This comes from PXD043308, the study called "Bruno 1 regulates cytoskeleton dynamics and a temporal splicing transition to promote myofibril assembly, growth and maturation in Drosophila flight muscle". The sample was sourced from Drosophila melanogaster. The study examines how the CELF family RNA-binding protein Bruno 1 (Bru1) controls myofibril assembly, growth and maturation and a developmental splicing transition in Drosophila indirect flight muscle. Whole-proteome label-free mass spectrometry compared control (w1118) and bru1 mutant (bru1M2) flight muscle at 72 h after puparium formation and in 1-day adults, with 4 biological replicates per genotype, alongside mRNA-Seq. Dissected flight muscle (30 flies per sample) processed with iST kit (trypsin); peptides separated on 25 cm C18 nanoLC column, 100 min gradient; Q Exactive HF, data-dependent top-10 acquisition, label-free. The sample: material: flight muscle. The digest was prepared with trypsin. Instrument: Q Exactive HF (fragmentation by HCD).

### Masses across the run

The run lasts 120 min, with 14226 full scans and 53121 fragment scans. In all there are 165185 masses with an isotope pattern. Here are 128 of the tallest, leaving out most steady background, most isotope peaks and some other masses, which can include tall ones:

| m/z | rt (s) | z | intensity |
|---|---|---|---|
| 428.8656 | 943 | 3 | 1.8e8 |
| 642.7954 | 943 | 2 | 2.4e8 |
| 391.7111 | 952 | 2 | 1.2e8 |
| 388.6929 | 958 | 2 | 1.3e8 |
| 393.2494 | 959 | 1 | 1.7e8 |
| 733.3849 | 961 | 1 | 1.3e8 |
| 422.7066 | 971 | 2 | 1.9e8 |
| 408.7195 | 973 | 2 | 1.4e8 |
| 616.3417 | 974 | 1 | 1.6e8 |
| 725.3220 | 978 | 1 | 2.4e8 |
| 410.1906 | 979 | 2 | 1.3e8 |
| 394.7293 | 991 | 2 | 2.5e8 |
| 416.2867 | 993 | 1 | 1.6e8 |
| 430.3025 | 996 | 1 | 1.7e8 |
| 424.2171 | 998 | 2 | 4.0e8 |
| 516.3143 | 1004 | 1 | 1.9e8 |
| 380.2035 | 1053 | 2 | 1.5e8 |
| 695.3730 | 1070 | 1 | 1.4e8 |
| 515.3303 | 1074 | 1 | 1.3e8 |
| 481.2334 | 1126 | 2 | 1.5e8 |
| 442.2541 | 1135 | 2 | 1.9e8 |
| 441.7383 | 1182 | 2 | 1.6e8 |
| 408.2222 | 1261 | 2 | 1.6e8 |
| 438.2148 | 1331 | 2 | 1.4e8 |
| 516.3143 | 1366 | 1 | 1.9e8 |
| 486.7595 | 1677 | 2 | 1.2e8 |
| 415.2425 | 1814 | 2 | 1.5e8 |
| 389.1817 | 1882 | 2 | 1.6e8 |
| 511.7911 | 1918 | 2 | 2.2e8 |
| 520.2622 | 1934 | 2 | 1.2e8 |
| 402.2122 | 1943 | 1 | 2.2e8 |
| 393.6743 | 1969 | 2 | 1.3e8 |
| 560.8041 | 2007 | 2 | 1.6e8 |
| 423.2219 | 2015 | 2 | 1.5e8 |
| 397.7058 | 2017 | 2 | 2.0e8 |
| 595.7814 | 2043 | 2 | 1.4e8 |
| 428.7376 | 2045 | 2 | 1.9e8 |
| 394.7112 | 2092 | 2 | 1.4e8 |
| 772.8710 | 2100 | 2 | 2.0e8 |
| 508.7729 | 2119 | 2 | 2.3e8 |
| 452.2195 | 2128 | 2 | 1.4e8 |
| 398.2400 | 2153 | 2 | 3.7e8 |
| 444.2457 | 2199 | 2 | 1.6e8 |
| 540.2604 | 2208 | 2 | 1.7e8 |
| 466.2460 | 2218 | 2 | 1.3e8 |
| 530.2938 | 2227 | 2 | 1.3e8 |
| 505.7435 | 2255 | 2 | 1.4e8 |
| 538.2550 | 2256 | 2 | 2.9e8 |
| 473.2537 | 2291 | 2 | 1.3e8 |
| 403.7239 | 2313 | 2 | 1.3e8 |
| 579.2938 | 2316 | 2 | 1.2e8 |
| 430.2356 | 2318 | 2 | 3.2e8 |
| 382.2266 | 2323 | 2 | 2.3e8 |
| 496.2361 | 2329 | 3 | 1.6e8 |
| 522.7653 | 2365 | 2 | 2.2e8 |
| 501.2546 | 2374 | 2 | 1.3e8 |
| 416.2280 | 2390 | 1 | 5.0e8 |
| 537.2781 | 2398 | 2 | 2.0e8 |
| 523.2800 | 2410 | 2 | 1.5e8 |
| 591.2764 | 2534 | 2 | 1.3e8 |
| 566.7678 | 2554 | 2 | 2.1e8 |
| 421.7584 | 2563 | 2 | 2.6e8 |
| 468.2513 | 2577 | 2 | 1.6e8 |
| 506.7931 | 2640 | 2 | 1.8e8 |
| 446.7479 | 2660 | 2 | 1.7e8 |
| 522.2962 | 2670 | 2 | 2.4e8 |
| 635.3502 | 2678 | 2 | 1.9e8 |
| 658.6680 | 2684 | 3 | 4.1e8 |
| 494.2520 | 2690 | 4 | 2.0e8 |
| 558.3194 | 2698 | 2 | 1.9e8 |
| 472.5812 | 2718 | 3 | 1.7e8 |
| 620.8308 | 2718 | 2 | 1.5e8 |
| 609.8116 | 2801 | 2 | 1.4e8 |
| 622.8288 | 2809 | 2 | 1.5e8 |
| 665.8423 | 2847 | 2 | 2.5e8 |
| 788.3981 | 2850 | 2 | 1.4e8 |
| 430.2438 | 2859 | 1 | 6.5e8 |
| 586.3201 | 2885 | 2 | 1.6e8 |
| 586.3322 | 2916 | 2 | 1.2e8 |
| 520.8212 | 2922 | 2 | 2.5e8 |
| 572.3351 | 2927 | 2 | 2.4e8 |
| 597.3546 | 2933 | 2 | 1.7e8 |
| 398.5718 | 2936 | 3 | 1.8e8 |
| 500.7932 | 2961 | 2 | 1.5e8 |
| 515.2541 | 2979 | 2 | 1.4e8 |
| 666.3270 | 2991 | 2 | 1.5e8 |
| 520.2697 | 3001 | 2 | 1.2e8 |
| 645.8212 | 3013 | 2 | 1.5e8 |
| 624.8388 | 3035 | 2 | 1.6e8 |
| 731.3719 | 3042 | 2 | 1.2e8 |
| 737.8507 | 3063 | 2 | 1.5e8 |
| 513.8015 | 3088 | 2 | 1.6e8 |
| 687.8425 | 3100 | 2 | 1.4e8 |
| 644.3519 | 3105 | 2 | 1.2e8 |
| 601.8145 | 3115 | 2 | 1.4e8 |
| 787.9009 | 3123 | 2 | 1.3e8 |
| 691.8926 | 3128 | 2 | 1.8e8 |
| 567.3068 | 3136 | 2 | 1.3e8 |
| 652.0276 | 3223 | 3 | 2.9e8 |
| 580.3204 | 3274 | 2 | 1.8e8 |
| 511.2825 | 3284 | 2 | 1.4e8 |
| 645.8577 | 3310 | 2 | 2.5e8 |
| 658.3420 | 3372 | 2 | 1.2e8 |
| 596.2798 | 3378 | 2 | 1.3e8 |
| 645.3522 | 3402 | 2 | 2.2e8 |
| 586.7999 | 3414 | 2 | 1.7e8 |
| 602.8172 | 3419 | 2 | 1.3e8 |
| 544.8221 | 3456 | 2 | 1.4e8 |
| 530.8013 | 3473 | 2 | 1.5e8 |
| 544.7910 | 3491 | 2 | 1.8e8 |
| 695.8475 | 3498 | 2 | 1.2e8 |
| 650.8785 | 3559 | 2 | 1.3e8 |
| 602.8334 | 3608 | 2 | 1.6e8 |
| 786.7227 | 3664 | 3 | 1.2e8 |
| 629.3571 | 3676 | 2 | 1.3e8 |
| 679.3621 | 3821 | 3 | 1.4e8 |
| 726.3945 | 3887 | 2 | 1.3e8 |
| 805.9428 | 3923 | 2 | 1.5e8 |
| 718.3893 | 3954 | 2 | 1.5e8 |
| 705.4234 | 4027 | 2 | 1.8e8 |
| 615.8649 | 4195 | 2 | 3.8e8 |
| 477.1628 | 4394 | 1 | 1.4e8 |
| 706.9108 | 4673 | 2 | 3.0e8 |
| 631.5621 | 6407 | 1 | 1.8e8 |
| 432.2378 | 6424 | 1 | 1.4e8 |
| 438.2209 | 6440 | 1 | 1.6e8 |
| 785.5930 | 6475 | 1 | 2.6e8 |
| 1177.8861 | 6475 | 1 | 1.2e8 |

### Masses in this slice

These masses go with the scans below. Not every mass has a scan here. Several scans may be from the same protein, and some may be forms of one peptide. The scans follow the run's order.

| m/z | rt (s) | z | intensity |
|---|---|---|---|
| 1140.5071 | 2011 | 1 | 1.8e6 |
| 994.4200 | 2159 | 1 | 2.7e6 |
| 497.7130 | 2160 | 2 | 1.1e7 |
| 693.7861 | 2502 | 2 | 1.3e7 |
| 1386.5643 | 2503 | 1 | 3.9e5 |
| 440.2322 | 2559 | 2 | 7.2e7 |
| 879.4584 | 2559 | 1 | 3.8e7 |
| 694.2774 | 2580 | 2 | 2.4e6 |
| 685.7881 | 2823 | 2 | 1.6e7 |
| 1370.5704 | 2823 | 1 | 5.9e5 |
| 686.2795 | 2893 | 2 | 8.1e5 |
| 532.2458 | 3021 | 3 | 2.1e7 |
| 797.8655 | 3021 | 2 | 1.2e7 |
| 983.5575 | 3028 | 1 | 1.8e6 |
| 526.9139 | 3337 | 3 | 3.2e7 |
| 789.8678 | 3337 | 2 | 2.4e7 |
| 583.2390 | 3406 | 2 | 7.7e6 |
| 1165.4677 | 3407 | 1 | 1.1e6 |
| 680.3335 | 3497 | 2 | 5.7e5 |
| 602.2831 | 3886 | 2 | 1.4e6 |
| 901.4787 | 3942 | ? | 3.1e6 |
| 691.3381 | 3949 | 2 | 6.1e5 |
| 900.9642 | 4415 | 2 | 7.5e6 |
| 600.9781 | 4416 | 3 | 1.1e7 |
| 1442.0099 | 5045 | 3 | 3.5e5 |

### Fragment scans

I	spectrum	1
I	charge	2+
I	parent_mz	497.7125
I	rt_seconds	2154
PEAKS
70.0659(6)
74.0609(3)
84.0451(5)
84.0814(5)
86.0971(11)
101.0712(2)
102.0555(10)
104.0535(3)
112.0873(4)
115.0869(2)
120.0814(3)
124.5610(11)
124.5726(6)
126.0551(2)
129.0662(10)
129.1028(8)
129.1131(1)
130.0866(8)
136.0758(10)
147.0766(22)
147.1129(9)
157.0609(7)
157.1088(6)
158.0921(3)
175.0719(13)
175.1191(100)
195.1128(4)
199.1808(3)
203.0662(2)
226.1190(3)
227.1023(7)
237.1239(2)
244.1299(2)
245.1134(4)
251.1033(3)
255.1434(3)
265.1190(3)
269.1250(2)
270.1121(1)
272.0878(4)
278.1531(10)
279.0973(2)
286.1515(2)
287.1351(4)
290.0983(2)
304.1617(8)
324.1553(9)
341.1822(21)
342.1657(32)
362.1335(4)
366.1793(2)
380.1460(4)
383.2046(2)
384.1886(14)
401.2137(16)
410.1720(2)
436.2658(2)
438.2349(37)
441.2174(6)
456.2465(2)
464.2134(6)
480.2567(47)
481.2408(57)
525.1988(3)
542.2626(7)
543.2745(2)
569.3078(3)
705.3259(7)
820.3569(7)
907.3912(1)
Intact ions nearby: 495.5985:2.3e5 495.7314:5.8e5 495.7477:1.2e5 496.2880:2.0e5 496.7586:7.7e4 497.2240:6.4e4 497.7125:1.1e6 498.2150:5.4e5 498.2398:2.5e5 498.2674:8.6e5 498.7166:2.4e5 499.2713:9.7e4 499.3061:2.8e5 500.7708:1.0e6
Ranking:
  SSDYTYMK 99%
Protein: Larval serum protein 1 beta chain (Lsp1beta, P11996)
Peak annotations: 74.06 is imm. T, 84.08 is imm. K-NH3, 104.05 is imm. M, 129.10 is y1-H2O, 130.09 is y1-NH3, 136.08 is imm. Y, 147.08 is a2, 147.11 is y1, 157.06 is b2-H2O, 175.07 is b2, 272.09 is b3-H2O, 278.15 is y2, 290.10 is b3, 441.22 is y3, 542.26 is y4, 705.33 is y5, 820.36 is y6, 907.39 is y7

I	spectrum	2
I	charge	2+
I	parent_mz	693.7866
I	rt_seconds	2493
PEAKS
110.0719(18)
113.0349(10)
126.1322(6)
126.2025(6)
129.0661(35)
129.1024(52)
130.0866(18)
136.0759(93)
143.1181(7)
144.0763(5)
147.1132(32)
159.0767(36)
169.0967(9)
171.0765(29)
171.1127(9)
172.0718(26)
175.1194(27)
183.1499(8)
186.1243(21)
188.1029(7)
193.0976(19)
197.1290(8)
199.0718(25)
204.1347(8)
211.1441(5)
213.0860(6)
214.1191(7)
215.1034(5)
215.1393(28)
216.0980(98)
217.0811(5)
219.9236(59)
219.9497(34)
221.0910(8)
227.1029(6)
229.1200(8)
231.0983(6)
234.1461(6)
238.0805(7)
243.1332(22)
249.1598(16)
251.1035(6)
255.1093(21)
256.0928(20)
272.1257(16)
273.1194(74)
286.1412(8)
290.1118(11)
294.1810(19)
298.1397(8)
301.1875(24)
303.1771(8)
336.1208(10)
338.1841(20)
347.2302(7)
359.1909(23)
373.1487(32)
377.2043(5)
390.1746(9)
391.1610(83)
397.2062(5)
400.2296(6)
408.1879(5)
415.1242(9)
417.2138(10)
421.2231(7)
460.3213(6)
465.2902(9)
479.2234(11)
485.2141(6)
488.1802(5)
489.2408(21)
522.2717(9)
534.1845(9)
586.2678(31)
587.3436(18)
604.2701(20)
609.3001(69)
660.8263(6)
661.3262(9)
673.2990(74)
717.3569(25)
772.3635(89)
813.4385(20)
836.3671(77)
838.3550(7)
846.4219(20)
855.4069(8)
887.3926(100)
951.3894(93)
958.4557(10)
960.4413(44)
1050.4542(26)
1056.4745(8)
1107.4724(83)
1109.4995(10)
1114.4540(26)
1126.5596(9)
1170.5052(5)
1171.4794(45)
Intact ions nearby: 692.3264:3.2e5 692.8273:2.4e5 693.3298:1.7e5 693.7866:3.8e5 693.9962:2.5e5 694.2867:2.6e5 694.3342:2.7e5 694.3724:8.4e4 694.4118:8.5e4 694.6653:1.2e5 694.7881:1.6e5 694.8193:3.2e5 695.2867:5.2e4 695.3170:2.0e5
Ranking:
  TNGYDYSTM(ox)YR 99%
Protein: Larval serum protein 1 beta chain (Lsp1beta, P11996)
Peak annotations: 136.08 is imm. Y, 175.12 is y1, 188.10 is a2, 199.07 is b2-NH3, 216.10 is b2, 255.11 is b3-H2O, 256.09 is b3-NH3, 273.12 is b3, 336.12 is GYD internal, 338.18 is y2, 421.22 is y3-CH4SO, 485.21 is y3, 522.27 is y4-CH4SO, 534.18 is b5-NH3, 586.27 is y4, 609.30 is y5-CH4SO, 673.30 is y5, 772.36 is y6-CH4SO, 836.37 is y6, 887.39 is y7-CH4SO, 951.39 is y7, 1050.45 is y8-CH4SO, 1107.47 is y9-CH4SO, 1114.45 is y8, 1171.48 is y9

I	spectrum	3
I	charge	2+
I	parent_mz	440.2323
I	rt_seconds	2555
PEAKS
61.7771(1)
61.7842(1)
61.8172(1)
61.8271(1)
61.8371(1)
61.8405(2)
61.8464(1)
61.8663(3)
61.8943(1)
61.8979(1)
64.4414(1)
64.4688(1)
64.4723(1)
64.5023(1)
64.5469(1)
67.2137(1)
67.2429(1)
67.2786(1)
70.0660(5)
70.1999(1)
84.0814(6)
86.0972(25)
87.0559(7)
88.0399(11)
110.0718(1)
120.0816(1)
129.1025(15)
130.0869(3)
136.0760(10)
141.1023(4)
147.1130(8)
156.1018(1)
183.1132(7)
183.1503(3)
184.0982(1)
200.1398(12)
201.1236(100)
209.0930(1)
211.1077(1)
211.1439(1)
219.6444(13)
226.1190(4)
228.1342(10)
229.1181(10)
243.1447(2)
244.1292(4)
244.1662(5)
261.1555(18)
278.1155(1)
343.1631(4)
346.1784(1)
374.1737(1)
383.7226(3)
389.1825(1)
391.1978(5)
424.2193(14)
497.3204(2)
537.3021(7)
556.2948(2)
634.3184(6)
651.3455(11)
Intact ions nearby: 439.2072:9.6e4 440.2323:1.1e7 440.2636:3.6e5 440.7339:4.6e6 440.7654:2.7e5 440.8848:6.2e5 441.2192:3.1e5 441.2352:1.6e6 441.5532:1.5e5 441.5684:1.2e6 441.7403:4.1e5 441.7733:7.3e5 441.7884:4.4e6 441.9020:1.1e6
Ranking:
  DLNLYNK 99%
Protein: Larval serum protein 1 beta chain (Lsp1beta, P11996)
Peak annotations: 84.08 is imm. K-NH3, 86.10 is imm. L/I, 87.06 is imm. N, 88.04 is a1, 129.10 is y1-H2O, 130.09 is y1-NH3, 136.08 is imm. Y, 147.11 is y1, 200.14 is LN-CO internal, 201.12 is a2, 211.11 is b2-H2O, 228.13 is LN internal, 229.12 is b2, 243.14 is y2-H2O, 244.13 is y2-NH3, 261.16 is y2, 278.12 is YN internal, 343.16 is b3, 391.20 is NLY internal, 424.22 is y3, 537.30 is y4, 634.32 is y5-NH3, 651.35 is y5

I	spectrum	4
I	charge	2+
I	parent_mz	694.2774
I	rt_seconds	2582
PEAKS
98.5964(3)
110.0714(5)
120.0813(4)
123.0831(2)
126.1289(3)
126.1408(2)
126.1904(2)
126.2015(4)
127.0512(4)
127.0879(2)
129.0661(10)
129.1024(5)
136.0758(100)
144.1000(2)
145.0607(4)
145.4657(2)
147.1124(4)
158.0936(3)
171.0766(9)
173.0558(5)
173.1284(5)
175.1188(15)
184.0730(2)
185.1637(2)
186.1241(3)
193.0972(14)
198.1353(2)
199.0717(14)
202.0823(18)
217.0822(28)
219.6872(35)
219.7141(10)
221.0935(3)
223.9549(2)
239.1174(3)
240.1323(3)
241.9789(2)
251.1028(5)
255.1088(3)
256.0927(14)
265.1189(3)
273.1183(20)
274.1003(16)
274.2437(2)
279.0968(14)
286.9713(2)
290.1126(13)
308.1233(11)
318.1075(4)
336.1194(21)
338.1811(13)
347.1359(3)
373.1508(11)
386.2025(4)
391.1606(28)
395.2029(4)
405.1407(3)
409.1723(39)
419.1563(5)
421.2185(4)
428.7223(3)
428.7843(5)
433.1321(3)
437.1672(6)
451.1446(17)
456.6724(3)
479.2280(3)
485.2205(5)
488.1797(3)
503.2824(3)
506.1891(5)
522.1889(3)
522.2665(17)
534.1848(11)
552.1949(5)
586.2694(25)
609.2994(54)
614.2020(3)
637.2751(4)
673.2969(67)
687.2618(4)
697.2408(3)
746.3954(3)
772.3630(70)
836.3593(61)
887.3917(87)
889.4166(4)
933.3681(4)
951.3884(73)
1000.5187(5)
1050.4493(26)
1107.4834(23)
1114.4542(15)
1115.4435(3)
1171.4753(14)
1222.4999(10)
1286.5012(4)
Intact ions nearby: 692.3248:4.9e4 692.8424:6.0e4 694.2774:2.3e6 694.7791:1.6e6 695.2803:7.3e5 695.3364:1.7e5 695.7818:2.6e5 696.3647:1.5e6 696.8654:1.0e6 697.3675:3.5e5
Against scan 2, the neutral mass is about 0.98 Da heavier. The peaks in common include that scan's y2, y3, y4, y5, y6, y7, y8 and y9. Shifted by that mass: that scan's b2 to 217.08, b3 to 274.10.
Ranking:
  TN(deam)GYDYSTM(ox)YR 99%
Protein: Larval serum protein 1 beta chain (Lsp1beta, P11996)
Peak annotations: 136.08 is imm. Y, 145.06 is N(deam)G-CO internal, 158.09 is y1-NH3, 173.06 is N(deam)G internal, 175.12 is y1, 193.10 is GY-CO internal, 199.07 is b2-H2O, 217.08 is b2, 221.09 is GY internal, 251.10 is YS internal, 256.09 is b3-H2O, 274.10 is b3, 279.10 is YD internal, 336.12 is N(deam)GY internal, 338.18 is y2, 409.17 is a4, 419.16 is b4-H2O, 421.22 is y3-CH4SO, 437.17 is b4, 451.14 is N(deam)GYD internal, 485.22 is y3, 522.27 is y4-CH4SO, 534.18 is b5-H2O, 552.19 is b5, 586.27 is y4, 609.30 is y5-CH4SO, 673.30 is y5, 697.24 is b6-H2O, 772.36 is y6-CH4SO, 836.36 is y6, 887.39 is y7-CH4SO, 933.37 is y7-H2O, 951.39 is y7, 1050.45 is y8-CH4SO, 1114.45 is y8, 1171.48 is y9, 1222.50 is y10-CH4SO, 1286.50 is y10

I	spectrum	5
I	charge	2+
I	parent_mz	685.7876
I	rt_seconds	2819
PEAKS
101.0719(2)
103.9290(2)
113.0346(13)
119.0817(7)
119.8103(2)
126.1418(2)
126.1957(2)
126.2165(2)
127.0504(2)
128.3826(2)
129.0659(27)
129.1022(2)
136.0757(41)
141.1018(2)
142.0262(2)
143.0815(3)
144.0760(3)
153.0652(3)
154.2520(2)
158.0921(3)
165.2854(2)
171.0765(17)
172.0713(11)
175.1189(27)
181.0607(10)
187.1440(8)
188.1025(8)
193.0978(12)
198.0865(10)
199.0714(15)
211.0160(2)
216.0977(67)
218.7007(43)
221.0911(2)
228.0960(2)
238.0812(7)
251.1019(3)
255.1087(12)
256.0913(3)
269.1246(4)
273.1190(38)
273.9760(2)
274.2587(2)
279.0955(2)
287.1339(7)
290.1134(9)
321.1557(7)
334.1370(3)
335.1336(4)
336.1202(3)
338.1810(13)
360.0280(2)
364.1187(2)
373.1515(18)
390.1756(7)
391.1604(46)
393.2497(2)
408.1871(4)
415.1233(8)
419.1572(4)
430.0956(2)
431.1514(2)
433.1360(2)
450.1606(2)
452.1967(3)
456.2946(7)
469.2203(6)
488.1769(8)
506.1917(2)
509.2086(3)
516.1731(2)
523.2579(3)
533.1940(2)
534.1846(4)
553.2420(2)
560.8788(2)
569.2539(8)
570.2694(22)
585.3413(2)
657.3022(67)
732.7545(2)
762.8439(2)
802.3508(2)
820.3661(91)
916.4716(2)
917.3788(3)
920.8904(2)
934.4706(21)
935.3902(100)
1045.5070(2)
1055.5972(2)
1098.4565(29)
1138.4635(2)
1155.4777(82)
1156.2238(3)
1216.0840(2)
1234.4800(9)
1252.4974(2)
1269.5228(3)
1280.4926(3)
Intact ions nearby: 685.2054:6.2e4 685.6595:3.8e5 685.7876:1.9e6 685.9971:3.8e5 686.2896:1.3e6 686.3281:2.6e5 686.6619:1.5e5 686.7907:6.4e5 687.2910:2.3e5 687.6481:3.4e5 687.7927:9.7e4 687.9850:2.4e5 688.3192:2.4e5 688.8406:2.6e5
Relative to scan 2, the neutral mass is about 16.00 Da lighter. Shared peaks include that scan's b2, b3, y1 and y2. Shifted by that mass: that scan's y3 to 469.22, y4 to 570.27, y5 to 657.30, y6 to 820.37, y7 to 935.39.
Ranking:
  TNGYDYSTMYR 99%
Protein: Larval serum protein 1 beta chain (Lsp1beta, P11996)
Peak annotations: 136.08 is imm. Y, 144.08 is NG-CO internal, 158.09 is y1-NH3, 172.07 is NG internal, 175.12 is y1, 188.10 is a2, 193.10 is GY-CO internal, 198.09 is b2-H2O, 199.07 is b2-NH3, 216.10 is b2, 221.09 is GY internal, 251.10 is YS internal, 255.11 is b3-H2O, 256.09 is b3-NH3, 273.12 is b3, 279.10 is YD internal, 321.16 is y2-NH3, 335.13 is NGY internal, 336.12 is GYD internal, 338.18 is y2, 419.16 is b4-NH3, 450.16 is NGYD internal, 452.20 is y3-NH3, 469.22 is y3, 533.19 is b5-H2O, 534.18 is b5-NH3, 553.24 is y4-NH3, 570.27 is y4, 657.30 is y5, 802.35 is y6-H2O, 820.37 is y6, 917.38 is y7-H2O, 935.39 is y7, 1098.46 is y8, 1155.48 is y9, 1252.50 is y10-NH3, 1269.52 is y10

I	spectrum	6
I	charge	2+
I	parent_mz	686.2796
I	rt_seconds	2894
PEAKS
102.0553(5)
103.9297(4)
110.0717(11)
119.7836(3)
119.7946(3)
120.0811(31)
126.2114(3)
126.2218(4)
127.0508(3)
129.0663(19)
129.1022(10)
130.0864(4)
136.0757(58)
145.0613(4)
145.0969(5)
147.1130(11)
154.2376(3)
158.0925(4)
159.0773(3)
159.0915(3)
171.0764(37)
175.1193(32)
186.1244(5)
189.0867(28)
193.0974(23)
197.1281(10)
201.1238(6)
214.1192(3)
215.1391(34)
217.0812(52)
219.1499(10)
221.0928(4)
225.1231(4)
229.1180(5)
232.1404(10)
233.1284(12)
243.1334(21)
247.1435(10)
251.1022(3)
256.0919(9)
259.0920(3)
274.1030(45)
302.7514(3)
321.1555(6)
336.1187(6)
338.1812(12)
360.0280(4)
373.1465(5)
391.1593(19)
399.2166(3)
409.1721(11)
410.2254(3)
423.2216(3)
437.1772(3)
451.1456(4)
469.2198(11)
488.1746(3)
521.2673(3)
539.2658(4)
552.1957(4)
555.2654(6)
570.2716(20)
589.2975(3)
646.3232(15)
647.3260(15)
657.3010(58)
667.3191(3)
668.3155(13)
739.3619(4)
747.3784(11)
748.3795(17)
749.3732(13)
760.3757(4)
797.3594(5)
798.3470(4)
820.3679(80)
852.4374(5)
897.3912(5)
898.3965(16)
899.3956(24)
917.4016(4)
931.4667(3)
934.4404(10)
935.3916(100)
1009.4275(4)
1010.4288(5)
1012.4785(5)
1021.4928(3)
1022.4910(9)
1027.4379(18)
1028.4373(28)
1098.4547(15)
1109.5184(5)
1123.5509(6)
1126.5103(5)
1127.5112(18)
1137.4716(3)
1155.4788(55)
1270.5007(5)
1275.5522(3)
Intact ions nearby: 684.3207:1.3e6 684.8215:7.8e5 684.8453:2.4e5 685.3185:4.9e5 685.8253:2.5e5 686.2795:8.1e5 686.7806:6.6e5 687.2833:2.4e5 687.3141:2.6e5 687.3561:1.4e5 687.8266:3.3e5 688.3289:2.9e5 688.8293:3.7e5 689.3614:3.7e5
Relative to scan 5, this peptide measures about 0.98 Da heavier. The peaks in common include that scan's y2, y3, y4, y5, y6, y7, y8 and y9. Shifted by that mass: that scan's b2 to 217.08, b3 to 274.10, y10 to 1270.50.
Ranking:
  TN(deam)GYDYSTMYR 99%
Protein: Larval serum protein 1 beta chain (Lsp1beta, P11996)
Peak annotations: 136.08 is imm. Y, 158.09 is y1-NH3, 175.12 is y1, 189.09 is a2, 193.10 is GY-CO internal, 217.08 is b2, 221.09 is GY internal, 251.10 is YS internal, 256.09 is b3-H2O, 274.10 is b3, 321.16 is y2-NH3, 336.12 is N(deam)GY internal, 338.18 is y2, 451.15 is N(deam)GYD internal, 469.22 is y3, 552.20 is b5, 570.27 is y4, 657.30 is y5, 820.37 is y6, 935.39 is y7, 1098.45 is y8, 1137.47 is y9-H2O, 1155.48 is y9, 1270.50 is y10

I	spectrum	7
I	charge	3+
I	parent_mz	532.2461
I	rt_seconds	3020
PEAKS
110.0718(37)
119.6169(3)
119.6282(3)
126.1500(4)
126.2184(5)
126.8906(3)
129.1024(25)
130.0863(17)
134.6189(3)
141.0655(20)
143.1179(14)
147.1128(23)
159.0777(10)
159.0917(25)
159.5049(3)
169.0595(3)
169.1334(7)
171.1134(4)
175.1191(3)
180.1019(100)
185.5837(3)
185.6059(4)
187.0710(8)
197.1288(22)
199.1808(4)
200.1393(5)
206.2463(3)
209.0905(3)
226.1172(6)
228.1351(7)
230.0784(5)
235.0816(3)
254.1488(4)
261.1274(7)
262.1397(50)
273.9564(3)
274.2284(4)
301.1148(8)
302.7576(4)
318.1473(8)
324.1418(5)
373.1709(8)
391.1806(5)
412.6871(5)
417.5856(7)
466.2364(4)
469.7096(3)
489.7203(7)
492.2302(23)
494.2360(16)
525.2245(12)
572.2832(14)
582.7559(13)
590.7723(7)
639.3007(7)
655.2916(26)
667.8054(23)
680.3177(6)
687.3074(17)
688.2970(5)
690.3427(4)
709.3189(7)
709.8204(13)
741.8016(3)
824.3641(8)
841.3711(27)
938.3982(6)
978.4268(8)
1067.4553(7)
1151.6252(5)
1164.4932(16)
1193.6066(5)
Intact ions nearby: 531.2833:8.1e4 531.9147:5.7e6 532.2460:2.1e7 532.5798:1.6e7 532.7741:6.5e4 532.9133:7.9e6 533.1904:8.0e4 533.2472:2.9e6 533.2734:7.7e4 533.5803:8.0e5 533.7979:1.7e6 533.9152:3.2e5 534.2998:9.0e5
Ranking:
  LM(ox)GLGEHWYTEDK 99%
Protein: Larval serum protein 1 beta chain (Lsp1beta, P11996)
Peak annotations: 110.07 is imm. H, 129.10 is y1-H2O, 130.09 is y1-NH3, 143.12 is GL-CO internal, 147.11 is y1, 159.08 is GE-CO internal, 159.09 is imm. W, 169.06 is GE-H2O internal, 171.11 is GL internal, 187.07 is GE internal, 197.13 is b2-CH4SO, 228.14 is GLG internal, 254.15 is b3-CH4SO, 261.13 is b2, 262.14 is y2, 318.15 is b3, 373.17 is y3-H2O, 391.18 is y3, 489.72 is y7++, 492.23 is y4, 582.76 is y9++, 639.30 is y10++, 655.29 is y5, 667.81 is y11++, 841.37 is y6, 978.43 is y7, 1164.49 is y9

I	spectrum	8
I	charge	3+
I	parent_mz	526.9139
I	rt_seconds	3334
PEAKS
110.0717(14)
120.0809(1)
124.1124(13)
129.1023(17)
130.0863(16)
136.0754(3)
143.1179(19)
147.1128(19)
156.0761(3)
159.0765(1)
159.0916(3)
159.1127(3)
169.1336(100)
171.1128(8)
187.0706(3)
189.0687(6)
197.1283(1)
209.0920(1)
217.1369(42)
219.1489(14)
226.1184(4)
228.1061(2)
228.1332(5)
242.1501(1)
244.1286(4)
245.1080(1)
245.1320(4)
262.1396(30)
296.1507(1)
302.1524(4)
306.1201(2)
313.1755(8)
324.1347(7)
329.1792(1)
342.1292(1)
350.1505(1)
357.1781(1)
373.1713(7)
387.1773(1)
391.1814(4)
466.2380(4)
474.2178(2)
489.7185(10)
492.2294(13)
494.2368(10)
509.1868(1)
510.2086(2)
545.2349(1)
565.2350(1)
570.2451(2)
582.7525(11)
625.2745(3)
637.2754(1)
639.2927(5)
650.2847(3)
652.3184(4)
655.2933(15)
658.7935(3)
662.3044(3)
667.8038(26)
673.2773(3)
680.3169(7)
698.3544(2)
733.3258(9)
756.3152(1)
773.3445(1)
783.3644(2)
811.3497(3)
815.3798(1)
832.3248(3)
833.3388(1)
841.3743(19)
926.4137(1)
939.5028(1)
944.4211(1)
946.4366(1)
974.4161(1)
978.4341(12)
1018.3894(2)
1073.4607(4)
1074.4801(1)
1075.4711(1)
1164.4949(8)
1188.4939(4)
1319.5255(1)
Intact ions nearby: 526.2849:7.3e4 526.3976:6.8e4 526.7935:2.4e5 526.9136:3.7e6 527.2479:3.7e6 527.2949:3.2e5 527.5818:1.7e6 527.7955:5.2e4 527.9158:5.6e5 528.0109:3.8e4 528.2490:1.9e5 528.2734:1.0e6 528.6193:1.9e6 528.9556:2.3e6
Against scan 7, this peptide measures about 16.00 Da lighter. The peaks in common include that scan's y5, y6, y7, y7++, y9, y9++, y10++ and y11++. Shifted by that mass: scan 7's b2 to 245.13, b3 to 302.15.
Ranking:
  LMGLGEHWYTEDK 99%
Protein: Larval serum protein 1 beta chain (Lsp1beta, P11996)
Peak annotations: 110.07 is imm. H, 129.10 is y1-H2O, 130.09 is y1-NH3, 136.08 is imm. Y, 143.12 is GL-CO internal, 147.11 is y1, 159.08 is GE-CO internal, 159.09 is imm. W, 171.11 is GL internal, 187.07 is GE internal, 189.07 is MG internal, 217.14 is a2, 228.13 is GLG internal, 244.13 is y2-H2O, 245.13 is b2, 262.14 is y2, 302.15 is b3, 350.15 is WY internal, 357.18 is GLGE internal, 373.17 is y3-H2O, 391.18 is y3, 474.22 is y4-H2O, 489.72 is y7++, 492.23 is y4, 509.19 is YTED internal, 510.21 is GEHW internal, 545.23 is y8-H2O++, 582.75 is y9++, 639.29 is y10++, 655.29 is y5, 658.79 is y11-H2O++, 667.80 is y11++, 733.33 is y12++, 841.37 is y6, 978.43 is y7, 1164.49 is y9

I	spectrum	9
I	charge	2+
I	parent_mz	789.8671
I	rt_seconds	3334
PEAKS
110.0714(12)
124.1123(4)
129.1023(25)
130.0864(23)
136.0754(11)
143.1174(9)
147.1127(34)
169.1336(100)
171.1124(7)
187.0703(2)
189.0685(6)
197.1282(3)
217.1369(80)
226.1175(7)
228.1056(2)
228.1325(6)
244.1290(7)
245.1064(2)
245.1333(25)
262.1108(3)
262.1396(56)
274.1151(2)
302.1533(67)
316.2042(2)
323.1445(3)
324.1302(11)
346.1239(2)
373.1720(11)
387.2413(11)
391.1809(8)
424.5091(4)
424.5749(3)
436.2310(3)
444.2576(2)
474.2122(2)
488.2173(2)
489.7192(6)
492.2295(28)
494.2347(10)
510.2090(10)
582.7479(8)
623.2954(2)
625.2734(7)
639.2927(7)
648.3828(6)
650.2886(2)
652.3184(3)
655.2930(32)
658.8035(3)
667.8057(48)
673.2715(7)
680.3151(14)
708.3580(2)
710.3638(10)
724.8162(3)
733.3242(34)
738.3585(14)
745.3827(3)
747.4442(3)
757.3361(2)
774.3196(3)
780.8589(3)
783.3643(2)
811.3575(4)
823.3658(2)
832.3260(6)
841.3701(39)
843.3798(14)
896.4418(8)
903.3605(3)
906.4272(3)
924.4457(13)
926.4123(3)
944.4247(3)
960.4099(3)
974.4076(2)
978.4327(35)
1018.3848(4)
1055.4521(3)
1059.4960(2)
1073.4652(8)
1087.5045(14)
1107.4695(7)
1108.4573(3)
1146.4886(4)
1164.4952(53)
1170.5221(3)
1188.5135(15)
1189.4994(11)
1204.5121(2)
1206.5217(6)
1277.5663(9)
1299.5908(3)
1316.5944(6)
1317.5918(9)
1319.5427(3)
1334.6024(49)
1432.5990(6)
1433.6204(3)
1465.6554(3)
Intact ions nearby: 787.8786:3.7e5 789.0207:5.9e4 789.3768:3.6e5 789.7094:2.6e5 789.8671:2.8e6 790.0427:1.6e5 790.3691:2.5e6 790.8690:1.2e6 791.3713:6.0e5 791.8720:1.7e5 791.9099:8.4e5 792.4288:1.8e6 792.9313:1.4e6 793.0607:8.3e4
The same neutral mass as scan 8, at another charge and at about the same time. Recurring here: scan 8's y6, y7, y7++, y9, y9++, y10++, y11++ and y12++.
Ranking:
  LMGLGEHWYTEDK 99%
Protein: Larval serum protein 1 beta chain (Lsp1beta, P11996)
Peak annotations: 110.07 is imm. H, 129.10 is y1-H2O, 130.09 is y1-NH3, 136.08 is imm. Y, 143.12 is GL-CO internal, 147.11 is y1, 171.11 is GL internal, 187.07 is GE internal, 189.07 is MG internal, 217.14 is a2, 228.13 is GLG internal, 244.13 is y2-H2O, 245.13 is b2, 262.14 is y2, 302.15 is b3, 324.13 is GEH internal, 346.12 is TED internal, 373.17 is y3-H2O, 391.18 is y3, 489.72 is y7++, 492.23 is y4, 510.21 is GEHW internal, 582.75 is y9++, 639.29 is y10++, 650.29 is b11-H2O++, 655.29 is y5, 658.80 is y11-H2O++, 667.81 is y11++, 710.36 is a7, 724.82 is y12-NH3++, 733.32 is y12++, 738.36 is b7, 780.86 is prec-H2O++, 823.37 is y6-H2O, 841.37 is y6, 896.44 is a8, 906.43 is b8-H2O, 924.45 is b8, 960.41 is y7-H2O, 978.43 is y7, 1087.50 is b9, 1107.47 is y8, 1146.49 is y9-H2O, 1164.50 is y9, 1277.57 is y10, 1299.59 is b11-H2O, 1316.59 is y11-H2O, 1317.59 is b11, 1334.60 is y11, 1465.66 is y12

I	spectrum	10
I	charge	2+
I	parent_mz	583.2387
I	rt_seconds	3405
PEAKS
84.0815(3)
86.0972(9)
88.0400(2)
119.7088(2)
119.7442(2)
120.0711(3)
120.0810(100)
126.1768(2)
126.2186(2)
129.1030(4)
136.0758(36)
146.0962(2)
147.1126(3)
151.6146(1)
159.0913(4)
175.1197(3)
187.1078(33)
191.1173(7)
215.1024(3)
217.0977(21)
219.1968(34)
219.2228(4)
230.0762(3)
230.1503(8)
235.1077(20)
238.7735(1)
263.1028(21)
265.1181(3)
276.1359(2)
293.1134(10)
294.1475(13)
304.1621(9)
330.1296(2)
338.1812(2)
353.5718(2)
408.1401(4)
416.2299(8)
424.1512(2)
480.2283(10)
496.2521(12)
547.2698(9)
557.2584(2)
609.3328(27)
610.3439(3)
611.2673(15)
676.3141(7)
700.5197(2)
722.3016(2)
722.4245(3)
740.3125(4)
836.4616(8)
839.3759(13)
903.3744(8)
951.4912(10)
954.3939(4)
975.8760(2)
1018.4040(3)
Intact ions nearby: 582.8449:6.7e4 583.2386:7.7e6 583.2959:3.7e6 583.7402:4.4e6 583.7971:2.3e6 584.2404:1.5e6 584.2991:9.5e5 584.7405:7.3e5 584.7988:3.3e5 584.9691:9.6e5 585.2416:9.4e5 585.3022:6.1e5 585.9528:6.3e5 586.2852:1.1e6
Ranking:
  FDYEMWM(ox)K 99%
Protein: Larval serum protein 1 beta chain (Lsp1beta, P11996) (or a close relative)
Peak annotations: 84.08 is imm. K-NH3, 88.04 is imm. D, 120.08 is imm. F, 129.10 is y1-H2O, 136.08 is imm. Y, 147.11 is y1, 159.09 is imm. W, 230.15 is y2-CH4SO, 235.11 is a2, 263.10 is b2, 265.12 is YE-CO internal, 276.14 is y2-H2O, 293.11 is YE internal, 294.15 is y2, 408.14 is DYE internal, 416.23 is y3-CH4SO, 424.15 is YEM internal, 480.23 is y3, 547.27 is y4-CH4SO, 611.27 is y4, 676.31 is y5-CH4SO, 722.30 is y5-H2O, 740.31 is y5, 839.38 is y6-CH4SO, 903.37 is y6, 1018.40 is y7
Apparently also in the isolation window: DVDNIISAYR, 2+, precursor 583.30. Ions: 175.12 is y1, 215.10 is b2, 330.13 is b3, 338.18 is y2, 496.25 is y4, 557.26 is b5, 609.33 is y5, 722.42 is y6, 836.46 is y7, 951.49 is y8

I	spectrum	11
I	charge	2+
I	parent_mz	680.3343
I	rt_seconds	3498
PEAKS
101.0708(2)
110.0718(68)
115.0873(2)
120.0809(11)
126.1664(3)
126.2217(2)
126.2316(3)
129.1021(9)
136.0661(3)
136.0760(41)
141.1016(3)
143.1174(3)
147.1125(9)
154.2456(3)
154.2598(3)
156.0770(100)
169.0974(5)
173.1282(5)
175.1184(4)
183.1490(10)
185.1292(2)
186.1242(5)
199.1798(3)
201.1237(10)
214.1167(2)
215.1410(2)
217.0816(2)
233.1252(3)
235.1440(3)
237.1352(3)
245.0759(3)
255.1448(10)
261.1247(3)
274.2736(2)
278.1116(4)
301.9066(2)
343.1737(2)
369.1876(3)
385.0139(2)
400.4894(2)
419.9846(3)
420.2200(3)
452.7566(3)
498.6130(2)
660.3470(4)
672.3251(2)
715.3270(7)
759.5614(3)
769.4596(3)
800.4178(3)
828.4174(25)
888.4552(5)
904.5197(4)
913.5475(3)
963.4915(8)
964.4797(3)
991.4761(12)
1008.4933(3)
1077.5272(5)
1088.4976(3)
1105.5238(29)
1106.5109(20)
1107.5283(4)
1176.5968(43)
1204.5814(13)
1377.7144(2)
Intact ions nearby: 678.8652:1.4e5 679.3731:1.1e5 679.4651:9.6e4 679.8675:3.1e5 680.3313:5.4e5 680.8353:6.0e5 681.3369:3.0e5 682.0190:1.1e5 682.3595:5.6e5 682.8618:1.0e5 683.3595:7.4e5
Ranking:
  RGEWWLYNVH 99%
Protein: Larval serum protein 1 beta chain (Lsp1beta, P11996) (or a close relative)
Peak annotations: 110.07 is imm. H, 136.08 is imm. Y, 156.08 is y1, 186.12 is NV-CO internal, 214.12 is NV internal, 237.14 is y2-H2O, 255.14 is y2, 278.11 is YN internal, 343.17 is b3, 369.19 is y3, 715.33 is b5, 800.42 is a6, 828.42 is b6, 991.48 is b7, 1077.53 is a8, 1088.50 is b8-NH3, 1105.52 is b8, 1176.60 is a9, 1204.58 is b9

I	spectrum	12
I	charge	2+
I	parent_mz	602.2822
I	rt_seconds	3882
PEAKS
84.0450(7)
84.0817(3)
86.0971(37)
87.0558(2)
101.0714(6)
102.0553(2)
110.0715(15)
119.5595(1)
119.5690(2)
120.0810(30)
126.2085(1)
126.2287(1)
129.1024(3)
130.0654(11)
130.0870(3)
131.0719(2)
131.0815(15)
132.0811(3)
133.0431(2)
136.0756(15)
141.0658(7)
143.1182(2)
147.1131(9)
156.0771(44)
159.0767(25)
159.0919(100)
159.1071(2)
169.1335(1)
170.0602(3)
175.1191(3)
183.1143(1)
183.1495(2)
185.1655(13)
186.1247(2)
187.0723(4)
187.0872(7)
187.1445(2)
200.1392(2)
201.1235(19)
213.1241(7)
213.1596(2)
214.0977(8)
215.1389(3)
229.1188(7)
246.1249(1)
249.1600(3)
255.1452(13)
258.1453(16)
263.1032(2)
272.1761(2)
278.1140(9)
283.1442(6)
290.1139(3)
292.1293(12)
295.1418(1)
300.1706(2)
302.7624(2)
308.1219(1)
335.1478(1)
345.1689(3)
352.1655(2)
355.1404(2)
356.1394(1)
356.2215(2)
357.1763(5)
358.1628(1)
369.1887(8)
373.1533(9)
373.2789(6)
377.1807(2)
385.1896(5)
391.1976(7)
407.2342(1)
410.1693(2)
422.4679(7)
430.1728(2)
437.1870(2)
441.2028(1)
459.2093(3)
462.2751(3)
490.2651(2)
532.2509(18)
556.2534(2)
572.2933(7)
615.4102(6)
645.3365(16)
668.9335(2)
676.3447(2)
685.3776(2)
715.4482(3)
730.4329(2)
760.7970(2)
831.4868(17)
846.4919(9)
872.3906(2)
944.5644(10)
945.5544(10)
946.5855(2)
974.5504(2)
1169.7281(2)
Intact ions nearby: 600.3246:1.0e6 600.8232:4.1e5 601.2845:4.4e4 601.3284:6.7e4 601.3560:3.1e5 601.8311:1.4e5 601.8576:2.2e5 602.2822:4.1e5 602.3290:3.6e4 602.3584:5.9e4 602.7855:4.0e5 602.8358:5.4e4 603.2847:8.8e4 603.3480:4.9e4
Against scan 11, the neutral mass is about 156.10 Da lighter. The peaks in common include that scan's y1, y2 and y3. Shifted by that mass: scan 11's b3 to 187.07 (b2 here).
Ranking:
  GEWWLYNVH 99%
Protein: Larval serum protein 1 beta chain (Lsp1beta, P11996) (or a close relative)
Peak annotations: 84.05 is imm. E-H2O, 86.10 is imm. L/I, 87.06 is imm. N, 102.06 is imm. E, 110.07 is imm. H, 136.08 is imm. Y, 156.08 is y1, 159.08 is a2, 159.09 is imm. W, 187.07 is b2, 255.15 is y2, 272.18 is WL-CO internal, 278.11 is YN internal, 300.17 is WL internal, 352.17 is y3-NH3, 355.14 is b3-H2O, 369.19 is y3, 373.15 is b3, 377.18 is YNV internal, 391.20 is LYN internal, 490.27 is LYNV internal, 532.25 is y4, 645.34 is y5

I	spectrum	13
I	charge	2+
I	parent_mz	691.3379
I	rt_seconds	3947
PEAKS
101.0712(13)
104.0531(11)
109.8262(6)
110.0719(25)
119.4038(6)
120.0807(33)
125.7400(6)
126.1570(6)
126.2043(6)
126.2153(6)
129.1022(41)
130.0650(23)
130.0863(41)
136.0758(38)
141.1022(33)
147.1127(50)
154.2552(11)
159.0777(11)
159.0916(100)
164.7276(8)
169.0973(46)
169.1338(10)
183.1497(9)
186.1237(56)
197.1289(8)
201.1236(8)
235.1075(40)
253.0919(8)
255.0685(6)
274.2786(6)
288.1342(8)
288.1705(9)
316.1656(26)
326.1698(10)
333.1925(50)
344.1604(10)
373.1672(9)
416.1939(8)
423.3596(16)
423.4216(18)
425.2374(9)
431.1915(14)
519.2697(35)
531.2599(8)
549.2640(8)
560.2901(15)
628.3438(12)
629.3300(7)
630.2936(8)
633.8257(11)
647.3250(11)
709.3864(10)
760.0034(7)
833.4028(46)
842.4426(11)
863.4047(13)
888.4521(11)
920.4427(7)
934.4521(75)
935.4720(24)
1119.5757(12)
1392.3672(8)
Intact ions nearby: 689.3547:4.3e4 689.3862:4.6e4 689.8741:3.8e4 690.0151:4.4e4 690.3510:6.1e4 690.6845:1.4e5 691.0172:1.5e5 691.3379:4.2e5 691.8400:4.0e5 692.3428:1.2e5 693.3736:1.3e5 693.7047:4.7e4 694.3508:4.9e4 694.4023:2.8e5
Ranking:
  DFK(cam)TWQWWK 75%
Protein: Larval serum protein 1 beta chain (Lsp1beta, P11996) (or a close relative), if the peptide is right
Peak annotations: 101.07 is imm. Q, 120.08 is imm. F, 129.10 is y1-H2O, 130.09 is y1-NH3, 147.11 is y1, 159.09 is imm. W, 235.11 is a2, 288.13 is TW internal, 316.17 is y2-NH3, 333.19 is y2, 373.17 is WW internal, 416.19 is TWQ internal, 431.19 is b3-NH3, 519.27 is y3, 531.26 is b4-H2O, 549.26 is b4, 560.29 is y7++, 630.29 is y4-NH3, 633.83 is y8++, 647.33 is y4, 833.40 is y5, 863.40 is b6, 934.45 is y6, 1119.58 is y7

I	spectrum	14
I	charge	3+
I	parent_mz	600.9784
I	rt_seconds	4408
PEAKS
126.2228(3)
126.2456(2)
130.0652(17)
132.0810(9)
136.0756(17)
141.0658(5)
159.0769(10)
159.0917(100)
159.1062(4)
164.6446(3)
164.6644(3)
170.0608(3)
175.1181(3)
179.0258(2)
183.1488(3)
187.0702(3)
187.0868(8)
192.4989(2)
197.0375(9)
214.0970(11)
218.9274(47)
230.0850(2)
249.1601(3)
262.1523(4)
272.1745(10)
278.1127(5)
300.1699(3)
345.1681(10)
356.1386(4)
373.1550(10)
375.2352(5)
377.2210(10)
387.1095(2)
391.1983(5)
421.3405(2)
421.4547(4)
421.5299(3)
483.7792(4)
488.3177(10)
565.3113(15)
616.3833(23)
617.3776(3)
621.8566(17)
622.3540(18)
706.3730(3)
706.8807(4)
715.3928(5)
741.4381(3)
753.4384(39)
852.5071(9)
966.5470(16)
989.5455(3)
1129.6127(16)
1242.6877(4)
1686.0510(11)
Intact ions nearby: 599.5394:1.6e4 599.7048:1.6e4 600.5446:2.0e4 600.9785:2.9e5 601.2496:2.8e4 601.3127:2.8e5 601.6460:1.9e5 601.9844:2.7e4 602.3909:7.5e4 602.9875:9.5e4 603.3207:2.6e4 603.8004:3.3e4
Compared with scan 12, the neutral mass is about 597.36 Da heavier. Recurring here: that scan's b2 and b3. Moved by the same mass: that scan's y1 to 753.44 (y6 here), y2 to 852.51 (y7 here), y3 to 966.55 (y8 here), y4 to 1129.61 (y9 here), y5 to 1242.69 (y10 here).
Ranking:
  GEWWLYNVHQLLSR 99%
Protein: Larval serum protein 1 beta chain (Lsp1beta, P11996) (or a close relative)
Peak annotations: 136.08 is imm. Y, 159.08 is a2, 159.09 is imm. W, 175.12 is y1, 187.07 is b2, 262.15 is y2, 272.17 is WL-CO internal, 278.11 is YN internal, 300.17 is WL internal, 373.16 is b3, 375.24 is y3, 377.22 is y6++, 391.20 is LYN internal, 483.78 is y8++, 488.32 is y4, 565.31 is y9++, 616.38 is y5, 621.86 is y10++, 622.35 is y10++ 13C, 706.37 is y11-NH3++, 706.88 is y11-NH3++ 13C, 753.44 is y6, 852.51 is y7, 966.55 is y8, 1129.61 is y9, 1242.69 is y10

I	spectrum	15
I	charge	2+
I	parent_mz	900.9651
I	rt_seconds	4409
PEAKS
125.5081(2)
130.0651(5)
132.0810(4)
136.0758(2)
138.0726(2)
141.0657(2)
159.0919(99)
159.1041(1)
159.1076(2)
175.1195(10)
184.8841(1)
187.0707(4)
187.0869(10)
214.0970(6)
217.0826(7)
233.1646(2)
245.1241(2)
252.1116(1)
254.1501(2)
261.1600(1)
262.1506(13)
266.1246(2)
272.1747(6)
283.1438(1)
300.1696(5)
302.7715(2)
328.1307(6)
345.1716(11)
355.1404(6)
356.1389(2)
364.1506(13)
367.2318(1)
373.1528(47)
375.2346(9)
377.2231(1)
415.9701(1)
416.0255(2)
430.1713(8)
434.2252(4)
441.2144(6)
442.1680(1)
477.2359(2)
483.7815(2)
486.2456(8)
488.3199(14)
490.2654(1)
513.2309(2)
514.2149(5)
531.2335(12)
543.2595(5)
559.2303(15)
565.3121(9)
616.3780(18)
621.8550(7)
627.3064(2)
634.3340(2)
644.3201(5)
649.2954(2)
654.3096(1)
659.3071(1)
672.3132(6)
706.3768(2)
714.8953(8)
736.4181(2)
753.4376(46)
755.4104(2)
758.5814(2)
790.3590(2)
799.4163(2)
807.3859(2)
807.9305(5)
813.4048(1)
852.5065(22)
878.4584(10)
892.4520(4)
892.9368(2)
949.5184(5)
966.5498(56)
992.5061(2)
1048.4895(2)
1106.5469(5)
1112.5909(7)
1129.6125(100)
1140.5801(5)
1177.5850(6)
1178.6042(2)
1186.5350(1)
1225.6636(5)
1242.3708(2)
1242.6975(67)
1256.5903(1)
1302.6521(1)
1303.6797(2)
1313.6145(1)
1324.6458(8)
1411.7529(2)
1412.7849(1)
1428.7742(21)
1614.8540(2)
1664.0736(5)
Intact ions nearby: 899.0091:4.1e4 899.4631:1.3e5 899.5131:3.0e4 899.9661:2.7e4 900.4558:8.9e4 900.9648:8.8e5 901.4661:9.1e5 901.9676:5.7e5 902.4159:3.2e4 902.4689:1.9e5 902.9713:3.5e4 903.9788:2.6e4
The same neutral mass as scan 14, in a different charge state and at about the same time. Shared peaks include scan 14's y6, y7, y8, y8++, y9, y9++, y10 and y10++.
Ranking:
  GEWWLYNVHQLLSR 99%
Protein: Larval serum protein 1 beta chain (Lsp1beta, P11996) (or a close relative)
Peak annotations: 136.08 is imm. Y, 159.09 is imm. W, 175.12 is y1, 187.07 is b2, 245.12 is y2-NH3, 262.15 is y2, 266.12 is HQ internal, 272.17 is WL-CO internal, 300.17 is WL internal, 355.14 is b3-H2O, 373.15 is b3, 375.23 is y3, 483.78 is y8++, 488.32 is y4, 490.27 is LYNV internal, 531.23 is a4, 559.23 is b4, 565.31 is y9++, 616.38 is y5, 621.86 is y10++, 644.32 is a5, 654.31 is b5-H2O, 672.31 is b5, 706.38 is y11-NH3++, 714.90 is y11++, 736.42 is y6-NH3, 753.44 is y6, 799.42 is y12-NH3++, 807.93 is y12++, 852.51 is y7, 892.45 is prec-NH3++, 949.52 is y8-NH3, 966.55 is y8, 1048.49 is b8, 1112.59 is y9-NH3, 1129.61 is y9, 1225.66 is y10-NH3, 1242.70 is y10, 1313.61 is b10, 1411.75 is y11-NH3, 1428.77 is y11, 1614.85 is y12
Apparently also in the isolation window: TDFIFANNPFSLTGEK, 2+, precursor 900.95. Ions: 217.08 is b2, 364.15 is b3, 434.23 is y4, 477.24 is b4, 878.46 is y8, 992.51 is y9, 1106.55 is y10, 1177.59 is y11

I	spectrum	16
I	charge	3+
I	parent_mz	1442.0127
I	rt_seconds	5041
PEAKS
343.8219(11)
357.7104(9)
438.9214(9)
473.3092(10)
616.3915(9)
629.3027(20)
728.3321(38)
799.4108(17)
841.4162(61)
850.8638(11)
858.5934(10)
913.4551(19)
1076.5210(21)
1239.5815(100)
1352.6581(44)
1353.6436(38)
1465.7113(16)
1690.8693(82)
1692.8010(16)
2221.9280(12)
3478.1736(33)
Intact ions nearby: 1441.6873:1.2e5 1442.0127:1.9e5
Ranking:
  LSHGFGEIPEFSWYQQIEM(ox)GYDPQLIYYNGIGYSFR isolated at M+3 85%
Protein: Larval serum protein 1 beta chain (Lsp1beta, P11996)
Peak annotations: 629.30 is y5, 728.33 is b7, 799.41 is y7, 841.42 is b8, 913.46 is y8, 1076.52 is y9, 1239.58 is y10, 1352.66 is y11, 1690.87 is y14

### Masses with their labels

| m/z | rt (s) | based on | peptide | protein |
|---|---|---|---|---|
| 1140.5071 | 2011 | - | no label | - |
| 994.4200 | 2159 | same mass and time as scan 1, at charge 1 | SSDYTYMK | Lsp1beta |
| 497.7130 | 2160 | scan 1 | SSDYTYMK | Lsp1beta |
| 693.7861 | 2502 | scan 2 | TNGYDYSTM(ox)YR | Lsp1beta |
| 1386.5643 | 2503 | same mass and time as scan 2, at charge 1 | TNGYDYSTM(ox)YR | Lsp1beta |
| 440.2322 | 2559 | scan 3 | DLNLYNK | Lsp1beta |
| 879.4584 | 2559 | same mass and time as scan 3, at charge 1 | DLNLYNK | Lsp1beta |
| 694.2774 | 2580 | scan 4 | TN(deam)GYDYSTM(ox)YR | Lsp1beta |
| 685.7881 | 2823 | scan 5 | TNGYDYSTMYR | Lsp1beta |
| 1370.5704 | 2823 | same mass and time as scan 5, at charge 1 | TNGYDYSTMYR | Lsp1beta |
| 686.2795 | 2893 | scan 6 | TN(deam)GYDYSTMYR | Lsp1beta |
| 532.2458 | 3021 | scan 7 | LM(ox)GLGEHWYTEDK | Lsp1beta |
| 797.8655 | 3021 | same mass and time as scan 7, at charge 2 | LM(ox)GLGEHWYTEDK | Lsp1beta |
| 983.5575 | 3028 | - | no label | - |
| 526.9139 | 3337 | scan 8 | LMGLGEHWYTEDK | Lsp1beta |
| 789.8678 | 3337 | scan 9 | LMGLGEHWYTEDK | Lsp1beta |
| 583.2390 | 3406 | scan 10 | FDYEMWM(ox)K | Lsp1beta (or a close relative) |
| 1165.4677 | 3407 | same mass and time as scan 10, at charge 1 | FDYEMWM(ox)K | Lsp1beta (or a close relative) |
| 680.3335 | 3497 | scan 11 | RGEWWLYNVH | Lsp1beta (or a close relative) |
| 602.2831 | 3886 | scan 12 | GEWWLYNVH | Lsp1beta (or a close relative) |
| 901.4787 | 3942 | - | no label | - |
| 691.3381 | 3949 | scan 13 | DFK(cam)TWQWWK (uncertain) | Lsp1beta (or a close relative), if the peptide is right |
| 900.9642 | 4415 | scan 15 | GEWWLYNVHQLLSR | Lsp1beta (or a close relative) |
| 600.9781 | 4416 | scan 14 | GEWWLYNVHQLLSR | Lsp1beta (or a close relative) |
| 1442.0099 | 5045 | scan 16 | LSHGFGEIPEFSWYQQIEM(ox)GYDPQLIYYNGIGYSFR isolated at M+3 | Lsp1beta |

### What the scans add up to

- Scans 1, 2, 3, 4, 5, 6, 7, 8, 9, 10, 11, 12, 14, 15 and 16: 9 peptides of Larval serum protein 1 beta chain (Lsp1beta, P11996). These scans cover residues 180-187, 202-220, 230-242, 277-283, 323-337 and 343-378 of its 789 residues. 4 of the peptides could also come from a close relative. Scan 13 may belong here too.